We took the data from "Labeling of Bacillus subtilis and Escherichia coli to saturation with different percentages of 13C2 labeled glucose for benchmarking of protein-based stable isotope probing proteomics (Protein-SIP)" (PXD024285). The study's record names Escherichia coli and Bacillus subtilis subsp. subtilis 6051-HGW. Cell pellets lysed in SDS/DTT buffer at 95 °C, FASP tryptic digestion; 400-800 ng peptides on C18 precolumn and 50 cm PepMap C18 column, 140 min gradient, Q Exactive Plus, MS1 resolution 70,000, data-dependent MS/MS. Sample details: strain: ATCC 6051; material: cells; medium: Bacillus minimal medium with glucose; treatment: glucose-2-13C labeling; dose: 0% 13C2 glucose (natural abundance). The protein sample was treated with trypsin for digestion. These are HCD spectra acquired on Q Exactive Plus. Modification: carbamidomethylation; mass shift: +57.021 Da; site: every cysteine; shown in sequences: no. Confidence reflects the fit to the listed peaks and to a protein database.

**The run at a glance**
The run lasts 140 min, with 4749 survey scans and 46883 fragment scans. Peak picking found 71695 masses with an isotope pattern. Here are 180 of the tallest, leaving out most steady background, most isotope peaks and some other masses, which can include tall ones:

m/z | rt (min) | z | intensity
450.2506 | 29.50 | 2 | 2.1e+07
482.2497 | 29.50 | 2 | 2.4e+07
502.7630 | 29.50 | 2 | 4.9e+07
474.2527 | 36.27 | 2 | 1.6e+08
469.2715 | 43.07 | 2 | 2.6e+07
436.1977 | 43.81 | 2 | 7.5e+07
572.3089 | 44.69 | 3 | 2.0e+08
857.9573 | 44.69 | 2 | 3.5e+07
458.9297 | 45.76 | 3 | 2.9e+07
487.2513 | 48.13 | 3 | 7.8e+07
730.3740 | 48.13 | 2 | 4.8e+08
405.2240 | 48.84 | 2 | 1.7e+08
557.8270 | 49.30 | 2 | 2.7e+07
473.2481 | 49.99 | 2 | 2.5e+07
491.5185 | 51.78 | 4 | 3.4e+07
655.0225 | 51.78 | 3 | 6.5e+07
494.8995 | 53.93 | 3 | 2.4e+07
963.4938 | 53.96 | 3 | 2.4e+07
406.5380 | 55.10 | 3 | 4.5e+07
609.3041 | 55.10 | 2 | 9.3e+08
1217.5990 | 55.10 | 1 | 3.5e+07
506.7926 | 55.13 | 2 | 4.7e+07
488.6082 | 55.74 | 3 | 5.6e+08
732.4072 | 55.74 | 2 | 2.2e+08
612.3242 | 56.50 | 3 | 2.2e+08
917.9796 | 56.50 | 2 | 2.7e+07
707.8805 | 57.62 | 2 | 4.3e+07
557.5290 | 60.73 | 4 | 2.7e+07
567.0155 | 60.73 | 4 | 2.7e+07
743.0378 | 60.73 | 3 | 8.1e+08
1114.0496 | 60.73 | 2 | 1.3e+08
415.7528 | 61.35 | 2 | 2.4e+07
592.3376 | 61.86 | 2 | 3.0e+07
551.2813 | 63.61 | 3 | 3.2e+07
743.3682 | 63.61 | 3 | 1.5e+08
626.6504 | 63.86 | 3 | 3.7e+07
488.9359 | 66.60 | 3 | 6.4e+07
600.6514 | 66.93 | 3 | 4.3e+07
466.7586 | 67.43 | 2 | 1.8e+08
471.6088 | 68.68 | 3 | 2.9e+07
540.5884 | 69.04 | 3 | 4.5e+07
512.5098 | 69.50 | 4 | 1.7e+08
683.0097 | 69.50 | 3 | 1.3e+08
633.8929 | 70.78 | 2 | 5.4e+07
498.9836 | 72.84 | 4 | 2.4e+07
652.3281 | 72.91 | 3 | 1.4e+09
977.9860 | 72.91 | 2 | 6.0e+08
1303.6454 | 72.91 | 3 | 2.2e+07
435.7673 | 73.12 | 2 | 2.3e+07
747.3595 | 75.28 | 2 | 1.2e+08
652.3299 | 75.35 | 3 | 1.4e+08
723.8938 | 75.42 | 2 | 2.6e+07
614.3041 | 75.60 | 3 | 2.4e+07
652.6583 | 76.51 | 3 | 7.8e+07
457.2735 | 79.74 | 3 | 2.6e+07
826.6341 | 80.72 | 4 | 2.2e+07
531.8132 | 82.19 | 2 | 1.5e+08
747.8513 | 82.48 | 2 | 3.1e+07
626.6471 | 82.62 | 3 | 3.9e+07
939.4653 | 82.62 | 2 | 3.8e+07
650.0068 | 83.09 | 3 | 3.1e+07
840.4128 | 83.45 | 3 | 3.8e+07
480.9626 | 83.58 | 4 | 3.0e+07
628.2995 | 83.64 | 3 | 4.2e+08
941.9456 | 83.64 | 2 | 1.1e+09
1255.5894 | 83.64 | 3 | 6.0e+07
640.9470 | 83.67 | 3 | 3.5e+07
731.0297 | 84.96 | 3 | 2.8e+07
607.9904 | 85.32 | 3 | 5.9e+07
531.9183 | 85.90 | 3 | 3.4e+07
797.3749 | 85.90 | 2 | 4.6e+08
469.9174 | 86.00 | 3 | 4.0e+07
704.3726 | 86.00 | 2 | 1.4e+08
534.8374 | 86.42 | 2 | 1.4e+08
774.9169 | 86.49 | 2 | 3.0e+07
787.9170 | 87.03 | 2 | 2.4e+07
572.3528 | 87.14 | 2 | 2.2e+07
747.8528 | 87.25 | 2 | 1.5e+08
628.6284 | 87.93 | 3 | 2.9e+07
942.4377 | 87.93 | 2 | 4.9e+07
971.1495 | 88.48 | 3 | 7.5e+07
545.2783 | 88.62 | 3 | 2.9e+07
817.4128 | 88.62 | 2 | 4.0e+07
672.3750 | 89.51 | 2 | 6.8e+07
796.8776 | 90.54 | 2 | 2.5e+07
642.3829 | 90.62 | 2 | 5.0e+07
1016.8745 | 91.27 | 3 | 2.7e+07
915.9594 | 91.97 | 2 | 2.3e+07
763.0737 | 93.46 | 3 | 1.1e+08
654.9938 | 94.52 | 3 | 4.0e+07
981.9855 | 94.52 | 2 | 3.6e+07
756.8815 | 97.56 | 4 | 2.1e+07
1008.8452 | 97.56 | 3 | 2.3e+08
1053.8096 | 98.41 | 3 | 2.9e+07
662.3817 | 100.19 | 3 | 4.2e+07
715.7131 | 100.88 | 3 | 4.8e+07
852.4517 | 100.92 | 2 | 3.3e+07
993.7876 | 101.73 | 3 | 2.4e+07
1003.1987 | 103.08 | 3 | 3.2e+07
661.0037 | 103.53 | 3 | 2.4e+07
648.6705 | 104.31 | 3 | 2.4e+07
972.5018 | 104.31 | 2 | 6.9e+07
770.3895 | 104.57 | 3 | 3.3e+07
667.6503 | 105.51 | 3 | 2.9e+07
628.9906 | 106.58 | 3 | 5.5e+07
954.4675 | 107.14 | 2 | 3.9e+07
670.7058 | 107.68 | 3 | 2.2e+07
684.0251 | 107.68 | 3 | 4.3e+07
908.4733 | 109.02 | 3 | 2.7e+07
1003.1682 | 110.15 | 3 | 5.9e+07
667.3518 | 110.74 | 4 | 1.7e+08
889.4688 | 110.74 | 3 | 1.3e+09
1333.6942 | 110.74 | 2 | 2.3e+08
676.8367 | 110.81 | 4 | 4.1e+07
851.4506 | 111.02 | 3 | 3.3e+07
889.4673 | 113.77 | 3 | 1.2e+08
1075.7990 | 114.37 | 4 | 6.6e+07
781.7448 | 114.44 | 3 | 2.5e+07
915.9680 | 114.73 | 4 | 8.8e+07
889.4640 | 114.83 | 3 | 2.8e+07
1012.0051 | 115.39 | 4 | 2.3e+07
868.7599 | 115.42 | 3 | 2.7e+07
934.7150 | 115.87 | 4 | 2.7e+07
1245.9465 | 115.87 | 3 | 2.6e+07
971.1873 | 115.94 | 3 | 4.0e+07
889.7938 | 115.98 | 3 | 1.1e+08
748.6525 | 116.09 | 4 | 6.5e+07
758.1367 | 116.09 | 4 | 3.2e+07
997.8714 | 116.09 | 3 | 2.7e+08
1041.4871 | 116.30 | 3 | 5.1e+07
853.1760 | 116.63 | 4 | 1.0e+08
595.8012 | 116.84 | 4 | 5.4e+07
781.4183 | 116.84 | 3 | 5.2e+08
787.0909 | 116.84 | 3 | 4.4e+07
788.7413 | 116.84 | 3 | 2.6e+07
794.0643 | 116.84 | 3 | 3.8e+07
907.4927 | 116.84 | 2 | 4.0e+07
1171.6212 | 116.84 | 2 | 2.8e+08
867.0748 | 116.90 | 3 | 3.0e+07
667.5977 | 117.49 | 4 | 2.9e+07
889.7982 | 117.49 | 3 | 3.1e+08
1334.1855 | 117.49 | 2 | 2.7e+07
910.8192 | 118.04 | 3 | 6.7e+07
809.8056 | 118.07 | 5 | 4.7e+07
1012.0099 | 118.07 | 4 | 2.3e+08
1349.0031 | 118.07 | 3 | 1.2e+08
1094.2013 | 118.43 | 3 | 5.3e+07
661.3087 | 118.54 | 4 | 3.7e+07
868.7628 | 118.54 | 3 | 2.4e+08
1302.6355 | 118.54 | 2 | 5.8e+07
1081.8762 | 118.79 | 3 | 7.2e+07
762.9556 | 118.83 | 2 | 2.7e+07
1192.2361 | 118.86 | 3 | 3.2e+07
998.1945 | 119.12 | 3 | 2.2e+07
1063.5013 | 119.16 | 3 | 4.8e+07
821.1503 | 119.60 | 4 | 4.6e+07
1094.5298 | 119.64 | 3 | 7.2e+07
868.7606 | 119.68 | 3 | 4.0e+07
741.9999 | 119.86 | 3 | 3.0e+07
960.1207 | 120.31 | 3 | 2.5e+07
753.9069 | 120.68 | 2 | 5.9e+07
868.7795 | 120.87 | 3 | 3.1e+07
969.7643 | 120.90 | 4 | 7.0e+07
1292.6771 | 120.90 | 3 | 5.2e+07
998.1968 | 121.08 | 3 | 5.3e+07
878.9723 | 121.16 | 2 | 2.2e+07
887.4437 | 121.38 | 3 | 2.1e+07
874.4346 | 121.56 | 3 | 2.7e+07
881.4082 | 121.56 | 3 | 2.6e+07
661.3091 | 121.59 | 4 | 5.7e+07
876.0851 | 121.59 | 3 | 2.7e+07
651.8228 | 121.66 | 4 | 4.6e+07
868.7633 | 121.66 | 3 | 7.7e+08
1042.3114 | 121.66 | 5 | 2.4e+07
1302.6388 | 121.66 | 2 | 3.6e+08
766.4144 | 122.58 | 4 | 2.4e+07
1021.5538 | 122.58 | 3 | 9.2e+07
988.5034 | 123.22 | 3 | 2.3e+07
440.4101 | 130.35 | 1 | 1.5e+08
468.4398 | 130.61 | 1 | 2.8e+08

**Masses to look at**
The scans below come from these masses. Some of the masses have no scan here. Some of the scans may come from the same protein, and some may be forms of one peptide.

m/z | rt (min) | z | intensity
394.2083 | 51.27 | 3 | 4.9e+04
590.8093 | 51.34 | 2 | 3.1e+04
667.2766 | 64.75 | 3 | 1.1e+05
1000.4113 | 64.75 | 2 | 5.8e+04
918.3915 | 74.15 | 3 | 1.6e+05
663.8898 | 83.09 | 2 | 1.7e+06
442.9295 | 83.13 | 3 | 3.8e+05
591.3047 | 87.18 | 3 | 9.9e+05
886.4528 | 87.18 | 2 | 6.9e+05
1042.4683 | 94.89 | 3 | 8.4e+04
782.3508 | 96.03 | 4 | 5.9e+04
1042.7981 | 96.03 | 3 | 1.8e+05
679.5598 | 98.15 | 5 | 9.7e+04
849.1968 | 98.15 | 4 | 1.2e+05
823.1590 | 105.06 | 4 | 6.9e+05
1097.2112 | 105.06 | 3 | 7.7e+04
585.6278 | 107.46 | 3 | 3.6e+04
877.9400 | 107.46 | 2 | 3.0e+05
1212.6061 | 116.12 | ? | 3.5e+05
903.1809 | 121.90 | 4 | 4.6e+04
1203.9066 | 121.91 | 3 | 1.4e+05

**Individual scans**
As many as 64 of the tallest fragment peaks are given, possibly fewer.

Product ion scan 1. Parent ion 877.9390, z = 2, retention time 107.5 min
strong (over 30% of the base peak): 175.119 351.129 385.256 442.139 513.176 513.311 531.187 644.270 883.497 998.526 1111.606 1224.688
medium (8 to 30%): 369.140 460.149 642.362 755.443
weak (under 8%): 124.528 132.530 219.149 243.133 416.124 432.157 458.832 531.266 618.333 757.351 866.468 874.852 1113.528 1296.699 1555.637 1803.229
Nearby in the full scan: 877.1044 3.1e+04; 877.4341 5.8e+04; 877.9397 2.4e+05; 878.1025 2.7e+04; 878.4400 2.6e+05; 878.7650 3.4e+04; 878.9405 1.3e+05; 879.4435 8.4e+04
Match: (pyro)-QSCTALIDQLEQPIR - confident
From: Succinate dehydrogenase iron-sulfur subunit (sdhB, P08066)
Peak labels:
* 175.119 = y1
* 243.133 = int LE
* 385.256 = y3
* 432.157 = a4
* 442.139 = b4-H2O
* 460.149 = b4
* 513.176 = b5-H2O
* 513.311 = y4
* 531.187 = b5
* 642.362 = y5
* 644.270 = b6
* 755.443 = y6
* 757.351 = b7
* 866.468 = y7-NH3
* 883.497 = y7
* 998.526 = y8
* 1111.606 = y9
* 1113.528 = b10
* 1224.688 = y10

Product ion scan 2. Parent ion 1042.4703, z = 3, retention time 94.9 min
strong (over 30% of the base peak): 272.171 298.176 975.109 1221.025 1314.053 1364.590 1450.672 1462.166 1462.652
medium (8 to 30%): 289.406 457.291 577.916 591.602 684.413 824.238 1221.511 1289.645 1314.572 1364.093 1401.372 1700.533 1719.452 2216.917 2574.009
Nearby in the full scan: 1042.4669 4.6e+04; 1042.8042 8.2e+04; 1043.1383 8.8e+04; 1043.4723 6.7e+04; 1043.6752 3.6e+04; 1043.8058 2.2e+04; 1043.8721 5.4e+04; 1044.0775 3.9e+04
Match: TTPVTWDMNCLEEVCGACSMVINGKPR - tentative
From: Succinate dehydrogenase iron-sulfur subunit (sdhB, P08066), if the peptide is right
Peak labels:
* 272.171 = y2
* 298.176 = int TPV
* 457.291 = y4
* 684.413 = y6
* 975.109 = y25(3+)
* 1289.645 = y12
* 1364.093 = y23(2+)
* 1462.166 = y25(2+)

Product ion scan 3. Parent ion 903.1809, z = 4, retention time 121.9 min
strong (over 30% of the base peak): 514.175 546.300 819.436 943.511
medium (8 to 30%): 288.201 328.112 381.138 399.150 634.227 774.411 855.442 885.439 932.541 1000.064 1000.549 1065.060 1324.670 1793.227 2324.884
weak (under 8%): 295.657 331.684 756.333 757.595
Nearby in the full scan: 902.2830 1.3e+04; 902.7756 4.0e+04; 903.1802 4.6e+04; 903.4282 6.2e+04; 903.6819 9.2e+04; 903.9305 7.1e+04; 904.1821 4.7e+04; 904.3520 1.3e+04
Match: (pyro)-QDTADSTPYDEEFEIPYRPNLNVISALMEIR - fairly confident
From: Succinate dehydrogenase iron-sulfur subunit (sdhB, P08066)
Peak labels:
* 288.201 = y2
* 328.112 = b3
* 381.138 = b4-H2O
* 399.150 = b4
* 514.175 = b5
* 819.436 = y7
* 943.511 = y16(2+)
* 1000.064 = y17(2+)
* 1324.670 = y22(2+)

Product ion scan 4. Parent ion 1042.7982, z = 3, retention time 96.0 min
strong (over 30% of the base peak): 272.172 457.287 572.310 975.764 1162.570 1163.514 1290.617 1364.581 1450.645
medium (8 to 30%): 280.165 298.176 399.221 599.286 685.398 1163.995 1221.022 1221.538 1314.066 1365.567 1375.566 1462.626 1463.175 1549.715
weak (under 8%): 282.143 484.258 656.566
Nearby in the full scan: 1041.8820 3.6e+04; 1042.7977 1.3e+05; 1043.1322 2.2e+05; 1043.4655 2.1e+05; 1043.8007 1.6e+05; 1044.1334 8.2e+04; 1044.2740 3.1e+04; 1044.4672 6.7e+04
Match: TTPVTWDMNCLEEVCGACSMVIN(deam)GKPR - confident
From: Succinate dehydrogenase iron-sulfur subunit (sdhB, P08066)
Peak labels:
* 272.172 = y2
* 280.165 = int TPV-H2O
* 282.143 = b3-H2O
* 298.176 = int TPV
* 399.221 = b4
* 457.287 = y4
* 572.310 = y5
* 685.398 = y6
* 1162.570 = y10
* 1163.514 = y20(2+)
* 1221.022 = y21(2+)
* 1290.617 = y12
* 1314.066 = y22(2+)
* 1364.581 = y23(2+)
* 1450.645 = y13
* 1462.626 = y25(2+)
* 1549.715 = y14

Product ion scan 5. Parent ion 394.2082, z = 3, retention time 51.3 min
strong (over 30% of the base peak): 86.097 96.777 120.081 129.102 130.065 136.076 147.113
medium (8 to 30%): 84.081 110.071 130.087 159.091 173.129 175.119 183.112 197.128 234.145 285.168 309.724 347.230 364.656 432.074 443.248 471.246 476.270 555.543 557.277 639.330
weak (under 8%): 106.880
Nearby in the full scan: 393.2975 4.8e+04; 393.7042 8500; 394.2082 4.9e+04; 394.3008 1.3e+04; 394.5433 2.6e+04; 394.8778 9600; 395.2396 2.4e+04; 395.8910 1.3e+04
Match: RQWAYELSK - confident
From: Succinate dehydrogenase iron-sulfur subunit (sdhB, P08066)
Peak labels:
* 84.081 = immonium K-NH3
* 86.097 = immonium L/I
* 129.102 = y1-H2O
* 130.087 = y1-NH3
* 136.076 = immonium Y
* 147.113 = y1
* 159.091 = immonium W
* 234.145 = y2
* 285.168 = b2
* 347.230 = y3
* 443.248 = a3
* 471.246 = b3
* 476.270 = y4
* 639.330 = y5

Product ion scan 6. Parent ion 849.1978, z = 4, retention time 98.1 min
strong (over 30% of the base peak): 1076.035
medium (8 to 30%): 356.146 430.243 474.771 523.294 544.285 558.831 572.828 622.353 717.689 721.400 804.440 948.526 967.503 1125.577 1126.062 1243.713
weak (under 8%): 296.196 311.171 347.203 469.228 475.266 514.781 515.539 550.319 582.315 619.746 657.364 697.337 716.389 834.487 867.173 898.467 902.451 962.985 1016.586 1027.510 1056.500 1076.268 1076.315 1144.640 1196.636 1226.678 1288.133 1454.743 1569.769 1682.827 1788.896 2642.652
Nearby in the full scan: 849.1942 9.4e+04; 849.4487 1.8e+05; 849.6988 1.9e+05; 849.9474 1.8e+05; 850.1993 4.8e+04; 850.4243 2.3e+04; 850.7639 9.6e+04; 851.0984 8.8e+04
Match: NIKEHVINPVVPEELIDEETKYFINPTGR - confident
From: S-adenosylmethionine synthase (metK, P54419)
Peak labels:
* 296.196 = int PVV
* 311.171 = int NPV
* 356.146 = int PEE
* 430.243 = y4
* 469.228 = int PEEL
* 474.771 = b8(2+)
* 514.781 = b9-NH3(2+)
* 523.294 = b9(2+)
* 544.285 = y5
* 572.828 = b10(2+)
* 582.315 = int PEELI
* 622.353 = b11(2+)
* 657.364 = y6
* 697.337 = int PEELID
* 717.689 = y18(3+)
* 721.400 = b6
* 804.440 = y7
* 834.487 = b7
* 898.467 = y15(2+)
* 948.526 = b8
* 962.985 = y16(2+)
* 967.503 = y8
* 1027.510 = y17(2+)
* 1076.035 = y18(2+)
* 1125.577 = y19(2+)
* 1144.640 = b10
* 1196.636 = y10
* 1226.678 = b11-NH3
* 1243.713 = b11
* 1454.743 = y12
* 1569.769 = y13
* 1682.827 = y14

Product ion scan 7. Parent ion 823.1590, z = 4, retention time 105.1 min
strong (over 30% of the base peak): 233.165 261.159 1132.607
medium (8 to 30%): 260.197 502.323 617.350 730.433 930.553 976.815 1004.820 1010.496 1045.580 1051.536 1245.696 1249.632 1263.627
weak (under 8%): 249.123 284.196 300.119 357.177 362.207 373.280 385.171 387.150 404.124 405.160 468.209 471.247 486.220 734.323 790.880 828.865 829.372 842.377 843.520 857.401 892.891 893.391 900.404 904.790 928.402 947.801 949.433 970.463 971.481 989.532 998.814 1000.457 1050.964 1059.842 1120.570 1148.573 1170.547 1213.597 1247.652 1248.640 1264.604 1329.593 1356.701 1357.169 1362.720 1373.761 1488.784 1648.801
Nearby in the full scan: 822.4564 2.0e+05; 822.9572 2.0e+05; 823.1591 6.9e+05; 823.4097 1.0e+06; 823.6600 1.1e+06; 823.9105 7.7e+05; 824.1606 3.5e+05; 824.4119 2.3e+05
Match: LFTSESVTEGHPDKICDQISDSILDEILK - confident
From: S-adenosylmethionine synthase (metK, P54419)
Peak labels:
* 233.165 = a2
* 249.123 = int FT
* 260.197 = y2
* 261.159 = b2
* 357.177 = int DQI
* 362.207 = b3
* 373.280 = y3
* 404.124 = int CDQ
* 405.160 = int TSES
* 471.247 = int ILDE
* 502.323 = y4
* 617.350 = y5
* 730.433 = y6
* 843.520 = y7
* 904.790 = y24(3+)
* 930.553 = y8
* 947.801 = y25(3+)
* 976.815 = y26(3+)
* 1010.496 = y27(3+)
* 1045.580 = y9
* 1051.536 = y18(2+)
* 1132.607 = y10
* 1148.573 = y20(2+)
* 1170.547 = b11-H2O
* 1245.696 = y11
* 1263.627 = y22(2+)
* 1373.761 = y12
* 1488.784 = y13
* 1648.801 = y14

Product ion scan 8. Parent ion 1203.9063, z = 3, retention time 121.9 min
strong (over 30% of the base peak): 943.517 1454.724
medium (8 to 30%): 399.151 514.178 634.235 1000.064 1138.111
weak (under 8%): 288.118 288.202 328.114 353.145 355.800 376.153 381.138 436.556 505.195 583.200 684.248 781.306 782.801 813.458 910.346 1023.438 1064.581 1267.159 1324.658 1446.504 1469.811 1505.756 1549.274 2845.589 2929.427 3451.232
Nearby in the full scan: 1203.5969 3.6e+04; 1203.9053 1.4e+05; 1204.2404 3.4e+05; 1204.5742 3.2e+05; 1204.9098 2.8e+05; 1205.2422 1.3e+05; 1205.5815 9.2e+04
Same neutral mass as scan 3, in a different charge state and at about the same time. The peaks in common include scan 3's b3, b4, b5, y2, y16(2+), y17(2+) and y22(2+).
Match: (pyro)-QDTADSTPYDEEFEIPYRPNLNVISALMEIR - fairly confident
From: Succinate dehydrogenase iron-sulfur subunit (sdhB, P08066)
Peak labels:
* 288.118 = int DTA
* 288.202 = y2
* 328.114 = b3
* 376.153 = int PYD
* 381.138 = b4-H2O
* 399.151 = b4
* 505.195 = int PYDE
* 514.178 = b5
* 583.200 = b6-H2O
* 634.235 = int PYDEE
* 684.248 = b7-H2O
* 781.306 = b8-H2O
* 813.458 = y14(2+)
* 943.517 = y16(2+)
* 1000.064 = y17(2+)
* 1064.581 = y18(2+)
* 1138.111 = y19(2+)
* 1267.159 = y21(2+)
* 1324.658 = y22(2+)
* 1454.724 = y24(2+)
* 1469.811 = y13

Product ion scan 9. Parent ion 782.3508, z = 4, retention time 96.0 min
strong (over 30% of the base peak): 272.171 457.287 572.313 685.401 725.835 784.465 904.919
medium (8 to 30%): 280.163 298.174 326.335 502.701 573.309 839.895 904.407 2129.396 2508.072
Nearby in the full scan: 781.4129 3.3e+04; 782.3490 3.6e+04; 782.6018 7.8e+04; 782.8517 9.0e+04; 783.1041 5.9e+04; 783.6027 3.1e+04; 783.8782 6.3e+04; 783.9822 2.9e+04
Same neutral mass as scan 4, in a different charge state and at about the same time. The peaks in common include scan 4's y2, y4, y5 and y6.
Match: TTPVTWDMNCLEEVCGACSMVIN(deam)GKPR - fairly confident
From: Succinate dehydrogenase iron-sulfur subunit (sdhB, P08066)
Peak labels:
* 272.171 = y2
* 280.163 = int TPV-H2O
* 298.174 = int TPV
* 457.287 = y4
* 572.313 = y5
* 685.401 = y6
* 725.835 = y13(2+)
* 784.465 = y7
* 839.895 = y15(2+)
* 904.407 = y16(2+)

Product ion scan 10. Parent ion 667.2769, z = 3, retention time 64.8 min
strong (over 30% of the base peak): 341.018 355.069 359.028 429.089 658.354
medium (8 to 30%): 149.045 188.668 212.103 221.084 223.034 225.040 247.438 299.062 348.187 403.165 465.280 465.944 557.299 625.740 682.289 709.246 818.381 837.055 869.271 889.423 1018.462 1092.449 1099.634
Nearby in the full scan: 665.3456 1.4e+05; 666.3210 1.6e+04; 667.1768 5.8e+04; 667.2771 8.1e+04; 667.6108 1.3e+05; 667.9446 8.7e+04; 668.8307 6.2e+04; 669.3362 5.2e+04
Match: CMTCGVCLEACPNVNSK - fairly confident
From: Succinate dehydrogenase iron-sulfur subunit (sdhB, P08066)
Peak labels:
* 348.187 = y3
* 403.165 = int CLE
* 658.354 = y6
* 709.246 = b6
* 818.381 = y7
* 869.271 = b7
* 889.423 = y8
* 1018.462 = y9

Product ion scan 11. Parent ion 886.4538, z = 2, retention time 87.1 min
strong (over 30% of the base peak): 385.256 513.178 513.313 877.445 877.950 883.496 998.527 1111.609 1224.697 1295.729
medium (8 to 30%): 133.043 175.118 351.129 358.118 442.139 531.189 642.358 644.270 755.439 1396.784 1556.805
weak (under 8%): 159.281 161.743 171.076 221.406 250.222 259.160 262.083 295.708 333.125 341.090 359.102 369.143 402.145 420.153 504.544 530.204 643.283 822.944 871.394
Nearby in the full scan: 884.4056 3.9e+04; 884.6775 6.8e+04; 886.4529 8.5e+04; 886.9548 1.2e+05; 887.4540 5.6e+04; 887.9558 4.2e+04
Compared with scan 1, the neutral mass is about 17.03 Da heavier. The peaks in common include that scan's y3, y4, y5, y6, y7, y8, y9 and y10.
Match: QSCTALIDQLEQPIR - confident
From: Succinate dehydrogenase iron-sulfur subunit (sdhB, P08066)
Peak labels:
* 133.043 = immonium C(cam)
* 175.118 = y1
* 262.083 = int CT
* 333.125 = int CTA
* 358.118 = b3-H2O
* 359.102 = b3-NH3
* 385.256 = y3
* 420.153 = int SCTA
* 513.313 = y4
* 530.204 = b5-H2O
* 531.189 = b5-NH3
* 642.358 = y5
* 643.283 = b6-H2O
* 644.270 = b6-NH3
* 755.439 = y6
* 871.394 = b8-H2O
* 877.445 = p-H2O(2+)
* 877.950 = p-NH3(2+)
* 883.496 = y7
* 998.527 = y8
* 1111.609 = y9
* 1224.697 = y10
* 1295.729 = y11
* 1396.784 = y12
* 1556.805 = y13

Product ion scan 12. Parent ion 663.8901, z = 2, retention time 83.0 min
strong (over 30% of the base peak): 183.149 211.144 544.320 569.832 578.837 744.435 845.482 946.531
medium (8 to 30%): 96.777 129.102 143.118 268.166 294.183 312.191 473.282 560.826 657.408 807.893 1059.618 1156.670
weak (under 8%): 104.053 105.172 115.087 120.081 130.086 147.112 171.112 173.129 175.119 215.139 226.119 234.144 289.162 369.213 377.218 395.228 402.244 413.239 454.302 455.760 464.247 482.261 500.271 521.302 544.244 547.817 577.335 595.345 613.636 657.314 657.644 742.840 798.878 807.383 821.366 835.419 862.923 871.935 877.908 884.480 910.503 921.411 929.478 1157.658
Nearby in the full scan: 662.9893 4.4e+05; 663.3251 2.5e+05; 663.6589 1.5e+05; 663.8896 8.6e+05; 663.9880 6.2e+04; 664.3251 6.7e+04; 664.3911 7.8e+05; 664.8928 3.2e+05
Match: GIPLTTSIAALNR - confident
From: Succinate dehydrogenase iron-sulfur subunit (sdhB, P08066)
Peak labels:
* 143.118 = a2
* 171.112 = b2
* 175.119 = y1
* 183.149 = int IP-CO
* 211.144 = int IP
* 215.139 = int LT
* 268.166 = b3
* 289.162 = y2
* 294.183 = int PLT-H2O
* 312.191 = int PLT
* 402.244 = y3
* 413.239 = int PLTT
* 473.282 = y4
* 500.271 = int PLTTS
* 521.302 = y10-H2O(2+)
* 544.320 = y5
* 569.832 = y11-H2O(2+)
* 578.837 = y11(2+)
* 657.408 = y6
* 744.435 = y7
* 845.482 = y8
* 946.531 = y9
* 1059.618 = y10
* 1156.670 = y11

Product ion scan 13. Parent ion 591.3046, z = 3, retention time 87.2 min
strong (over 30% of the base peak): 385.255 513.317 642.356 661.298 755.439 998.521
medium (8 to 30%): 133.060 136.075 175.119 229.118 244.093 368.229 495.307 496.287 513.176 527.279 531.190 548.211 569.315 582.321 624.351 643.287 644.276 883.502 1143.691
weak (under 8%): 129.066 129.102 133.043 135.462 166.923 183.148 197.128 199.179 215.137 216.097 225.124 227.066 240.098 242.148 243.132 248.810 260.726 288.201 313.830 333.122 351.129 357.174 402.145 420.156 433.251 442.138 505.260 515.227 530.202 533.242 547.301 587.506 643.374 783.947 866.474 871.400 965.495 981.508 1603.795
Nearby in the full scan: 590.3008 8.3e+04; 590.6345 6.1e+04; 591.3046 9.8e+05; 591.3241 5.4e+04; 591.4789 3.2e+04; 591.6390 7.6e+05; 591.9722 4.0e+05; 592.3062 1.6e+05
Same neutral mass as scan 11, at another charge and at about the same time. The peaks in common include scan 11's y1, y3, y4, y5, y6, y7 and y8.
Match: QSCTALIDQLEQPIR - confident
From: Succinate dehydrogenase iron-sulfur subunit (sdhB, P08066)
Peak labels:
* 133.043 = immonium C(cam)
* 175.119 = y1
* 215.137 = int LE-CO
* 216.097 = b2
* 225.124 = int LE-H2O
* 229.118 = int ID
* 242.148 = int QL
* 243.132 = int LE
* 244.093 = int DQ
* 288.201 = y2
* 333.122 = int CTA
* 357.174 = int IDQ
* 368.229 = y3-NH3
* 385.255 = y3
* 420.156 = int SCTA
* 433.251 = y7-H2O(2+)
* 496.287 = y4-NH3
* 513.317 = y4
* 530.202 = b5-H2O
* 531.190 = b5-NH3
* 547.301 = y9-H2O(2+)
* 548.211 = b5
* 624.351 = y5-H2O
* 642.356 = y5
* 643.287 = b6-H2O
* 644.276 = b6-NH3
* 661.298 = b6
* 755.439 = y6
* 866.474 = y7-NH3
* 871.400 = b8-H2O
* 883.502 = y7
* 981.508 = y8-NH3
* 998.521 = y8

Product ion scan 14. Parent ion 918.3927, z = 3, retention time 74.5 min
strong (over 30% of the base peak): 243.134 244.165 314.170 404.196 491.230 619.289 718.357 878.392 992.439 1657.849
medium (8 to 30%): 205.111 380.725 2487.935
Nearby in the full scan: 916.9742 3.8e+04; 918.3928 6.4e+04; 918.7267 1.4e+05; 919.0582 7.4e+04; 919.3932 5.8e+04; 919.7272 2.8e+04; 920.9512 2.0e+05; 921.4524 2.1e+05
Match: LEALMDEGGLADCGNSQNCVQSCPK - fairly confident
From: Succinate dehydrogenase iron-sulfur subunit (sdhB, P08066)
Peak labels:
* 243.134 = b2
* 244.165 = y2
* 314.170 = b3
* 404.196 = y3
* 491.230 = y4
* 619.289 = y5
* 718.357 = y6
* 878.392 = y7
* 992.439 = y8

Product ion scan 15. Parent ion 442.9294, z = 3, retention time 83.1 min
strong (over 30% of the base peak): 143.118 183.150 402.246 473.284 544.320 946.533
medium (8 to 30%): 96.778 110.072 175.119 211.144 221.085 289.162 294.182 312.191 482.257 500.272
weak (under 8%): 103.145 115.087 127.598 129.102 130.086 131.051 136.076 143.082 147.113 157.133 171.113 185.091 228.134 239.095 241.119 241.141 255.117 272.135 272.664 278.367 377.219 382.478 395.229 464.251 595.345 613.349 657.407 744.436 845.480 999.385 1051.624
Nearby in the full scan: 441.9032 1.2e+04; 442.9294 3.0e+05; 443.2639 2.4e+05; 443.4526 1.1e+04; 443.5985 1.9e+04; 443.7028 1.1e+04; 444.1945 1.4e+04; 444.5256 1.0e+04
The same neutral mass as scan 12, at another charge and at about the same time. The peaks in common include scan 12's y2, y3, y4, y5, y6, y7, y8 and y9.
Match: GIPLTTSIAALNR - confident
From: Succinate dehydrogenase iron-sulfur subunit (sdhB, P08066)
Peak labels:
* 115.087 = int AA-CO
* 143.082 = int AA
* 143.118 = a2
* 171.113 = b2
* 175.119 = y1
* 183.150 = int IP-CO
* 211.144 = int IP
* 228.134 = int LN
* 272.135 = y2-NH3
* 272.664 = y5(2+)
* 289.162 = y2
* 294.182 = int PLT-H2O
* 312.191 = int PLT
* 402.246 = y3
* 473.284 = y4
* 500.272 = int PLTTS
* 544.320 = y5
* 657.407 = y6
* 744.436 = y7
* 845.480 = y8
* 946.533 = y9

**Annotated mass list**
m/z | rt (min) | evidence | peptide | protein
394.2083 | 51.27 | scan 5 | RQWAYELSK | sdhB
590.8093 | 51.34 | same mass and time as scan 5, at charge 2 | RQWAYELSK | sdhB
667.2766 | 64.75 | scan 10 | CMTCGVCLEACPNVNSK | sdhB
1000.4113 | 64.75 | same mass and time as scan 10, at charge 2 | CMTCGVCLEACPNVNSK | sdhB
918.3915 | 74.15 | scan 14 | LEALMDEGGLADCGNSQNCVQSCPK | sdhB
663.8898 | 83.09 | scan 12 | GIPLTTSIAALNR | sdhB
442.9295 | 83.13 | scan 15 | GIPLTTSIAALNR | sdhB
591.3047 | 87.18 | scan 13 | QSCTALIDQLEQPIR | sdhB
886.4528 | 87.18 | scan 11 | QSCTALIDQLEQPIR | sdhB
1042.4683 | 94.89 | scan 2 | TTPVTWDMNCLEEVCGACSMVINGKPR (uncertain) | sdhB, if the peptide is right
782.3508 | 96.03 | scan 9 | TTPVTWDMNCLEEVCGACSMVIN(deam)GKPR | sdhB
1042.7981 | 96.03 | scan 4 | TTPVTWDMNCLEEVCGACSMVIN(deam)GKPR | sdhB
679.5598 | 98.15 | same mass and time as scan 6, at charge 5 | NIKEHVINPVVPEELIDEETKYFINPTGR | metK
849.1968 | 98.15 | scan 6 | NIKEHVINPVVPEELIDEETKYFINPTGR | metK
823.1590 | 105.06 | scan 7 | LFTSESVTEGHPDKICDQISDSILDEILK | metK
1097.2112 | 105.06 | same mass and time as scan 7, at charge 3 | LFTSESVTEGHPDKICDQISDSILDEILK | metK
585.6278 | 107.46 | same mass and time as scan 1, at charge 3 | (pyro)-QSCTALIDQLEQPIR | sdhB
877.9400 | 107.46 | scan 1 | (pyro)-QSCTALIDQLEQPIR | sdhB
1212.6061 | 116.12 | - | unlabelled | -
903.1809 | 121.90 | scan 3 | (pyro)-QDTADSTPYDEEFEIPYRPNLNVISALMEIR | sdhB
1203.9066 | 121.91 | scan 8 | (pyro)-QDTADSTPYDEEFEIPYRPNLNVISALMEIR | sdhB

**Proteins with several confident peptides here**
- Scans 1, 3, 4, 5, 8, 9, 10, 11, 12, 13, 14 and 15: 7 peptides of Succinate dehydrogenase iron-sulfur subunit (sdhB, P08066). These scans cover residues 14-44, 55-96, 146-171 and 200-237 of its 253 residues. Scan 2 may belong here too.
- Scans 6 and 7: 2 peptides of S-adenosylmethionine synthase (metK, P54419). These scans cover residues 7-35 and 216-244 of its 400 residues.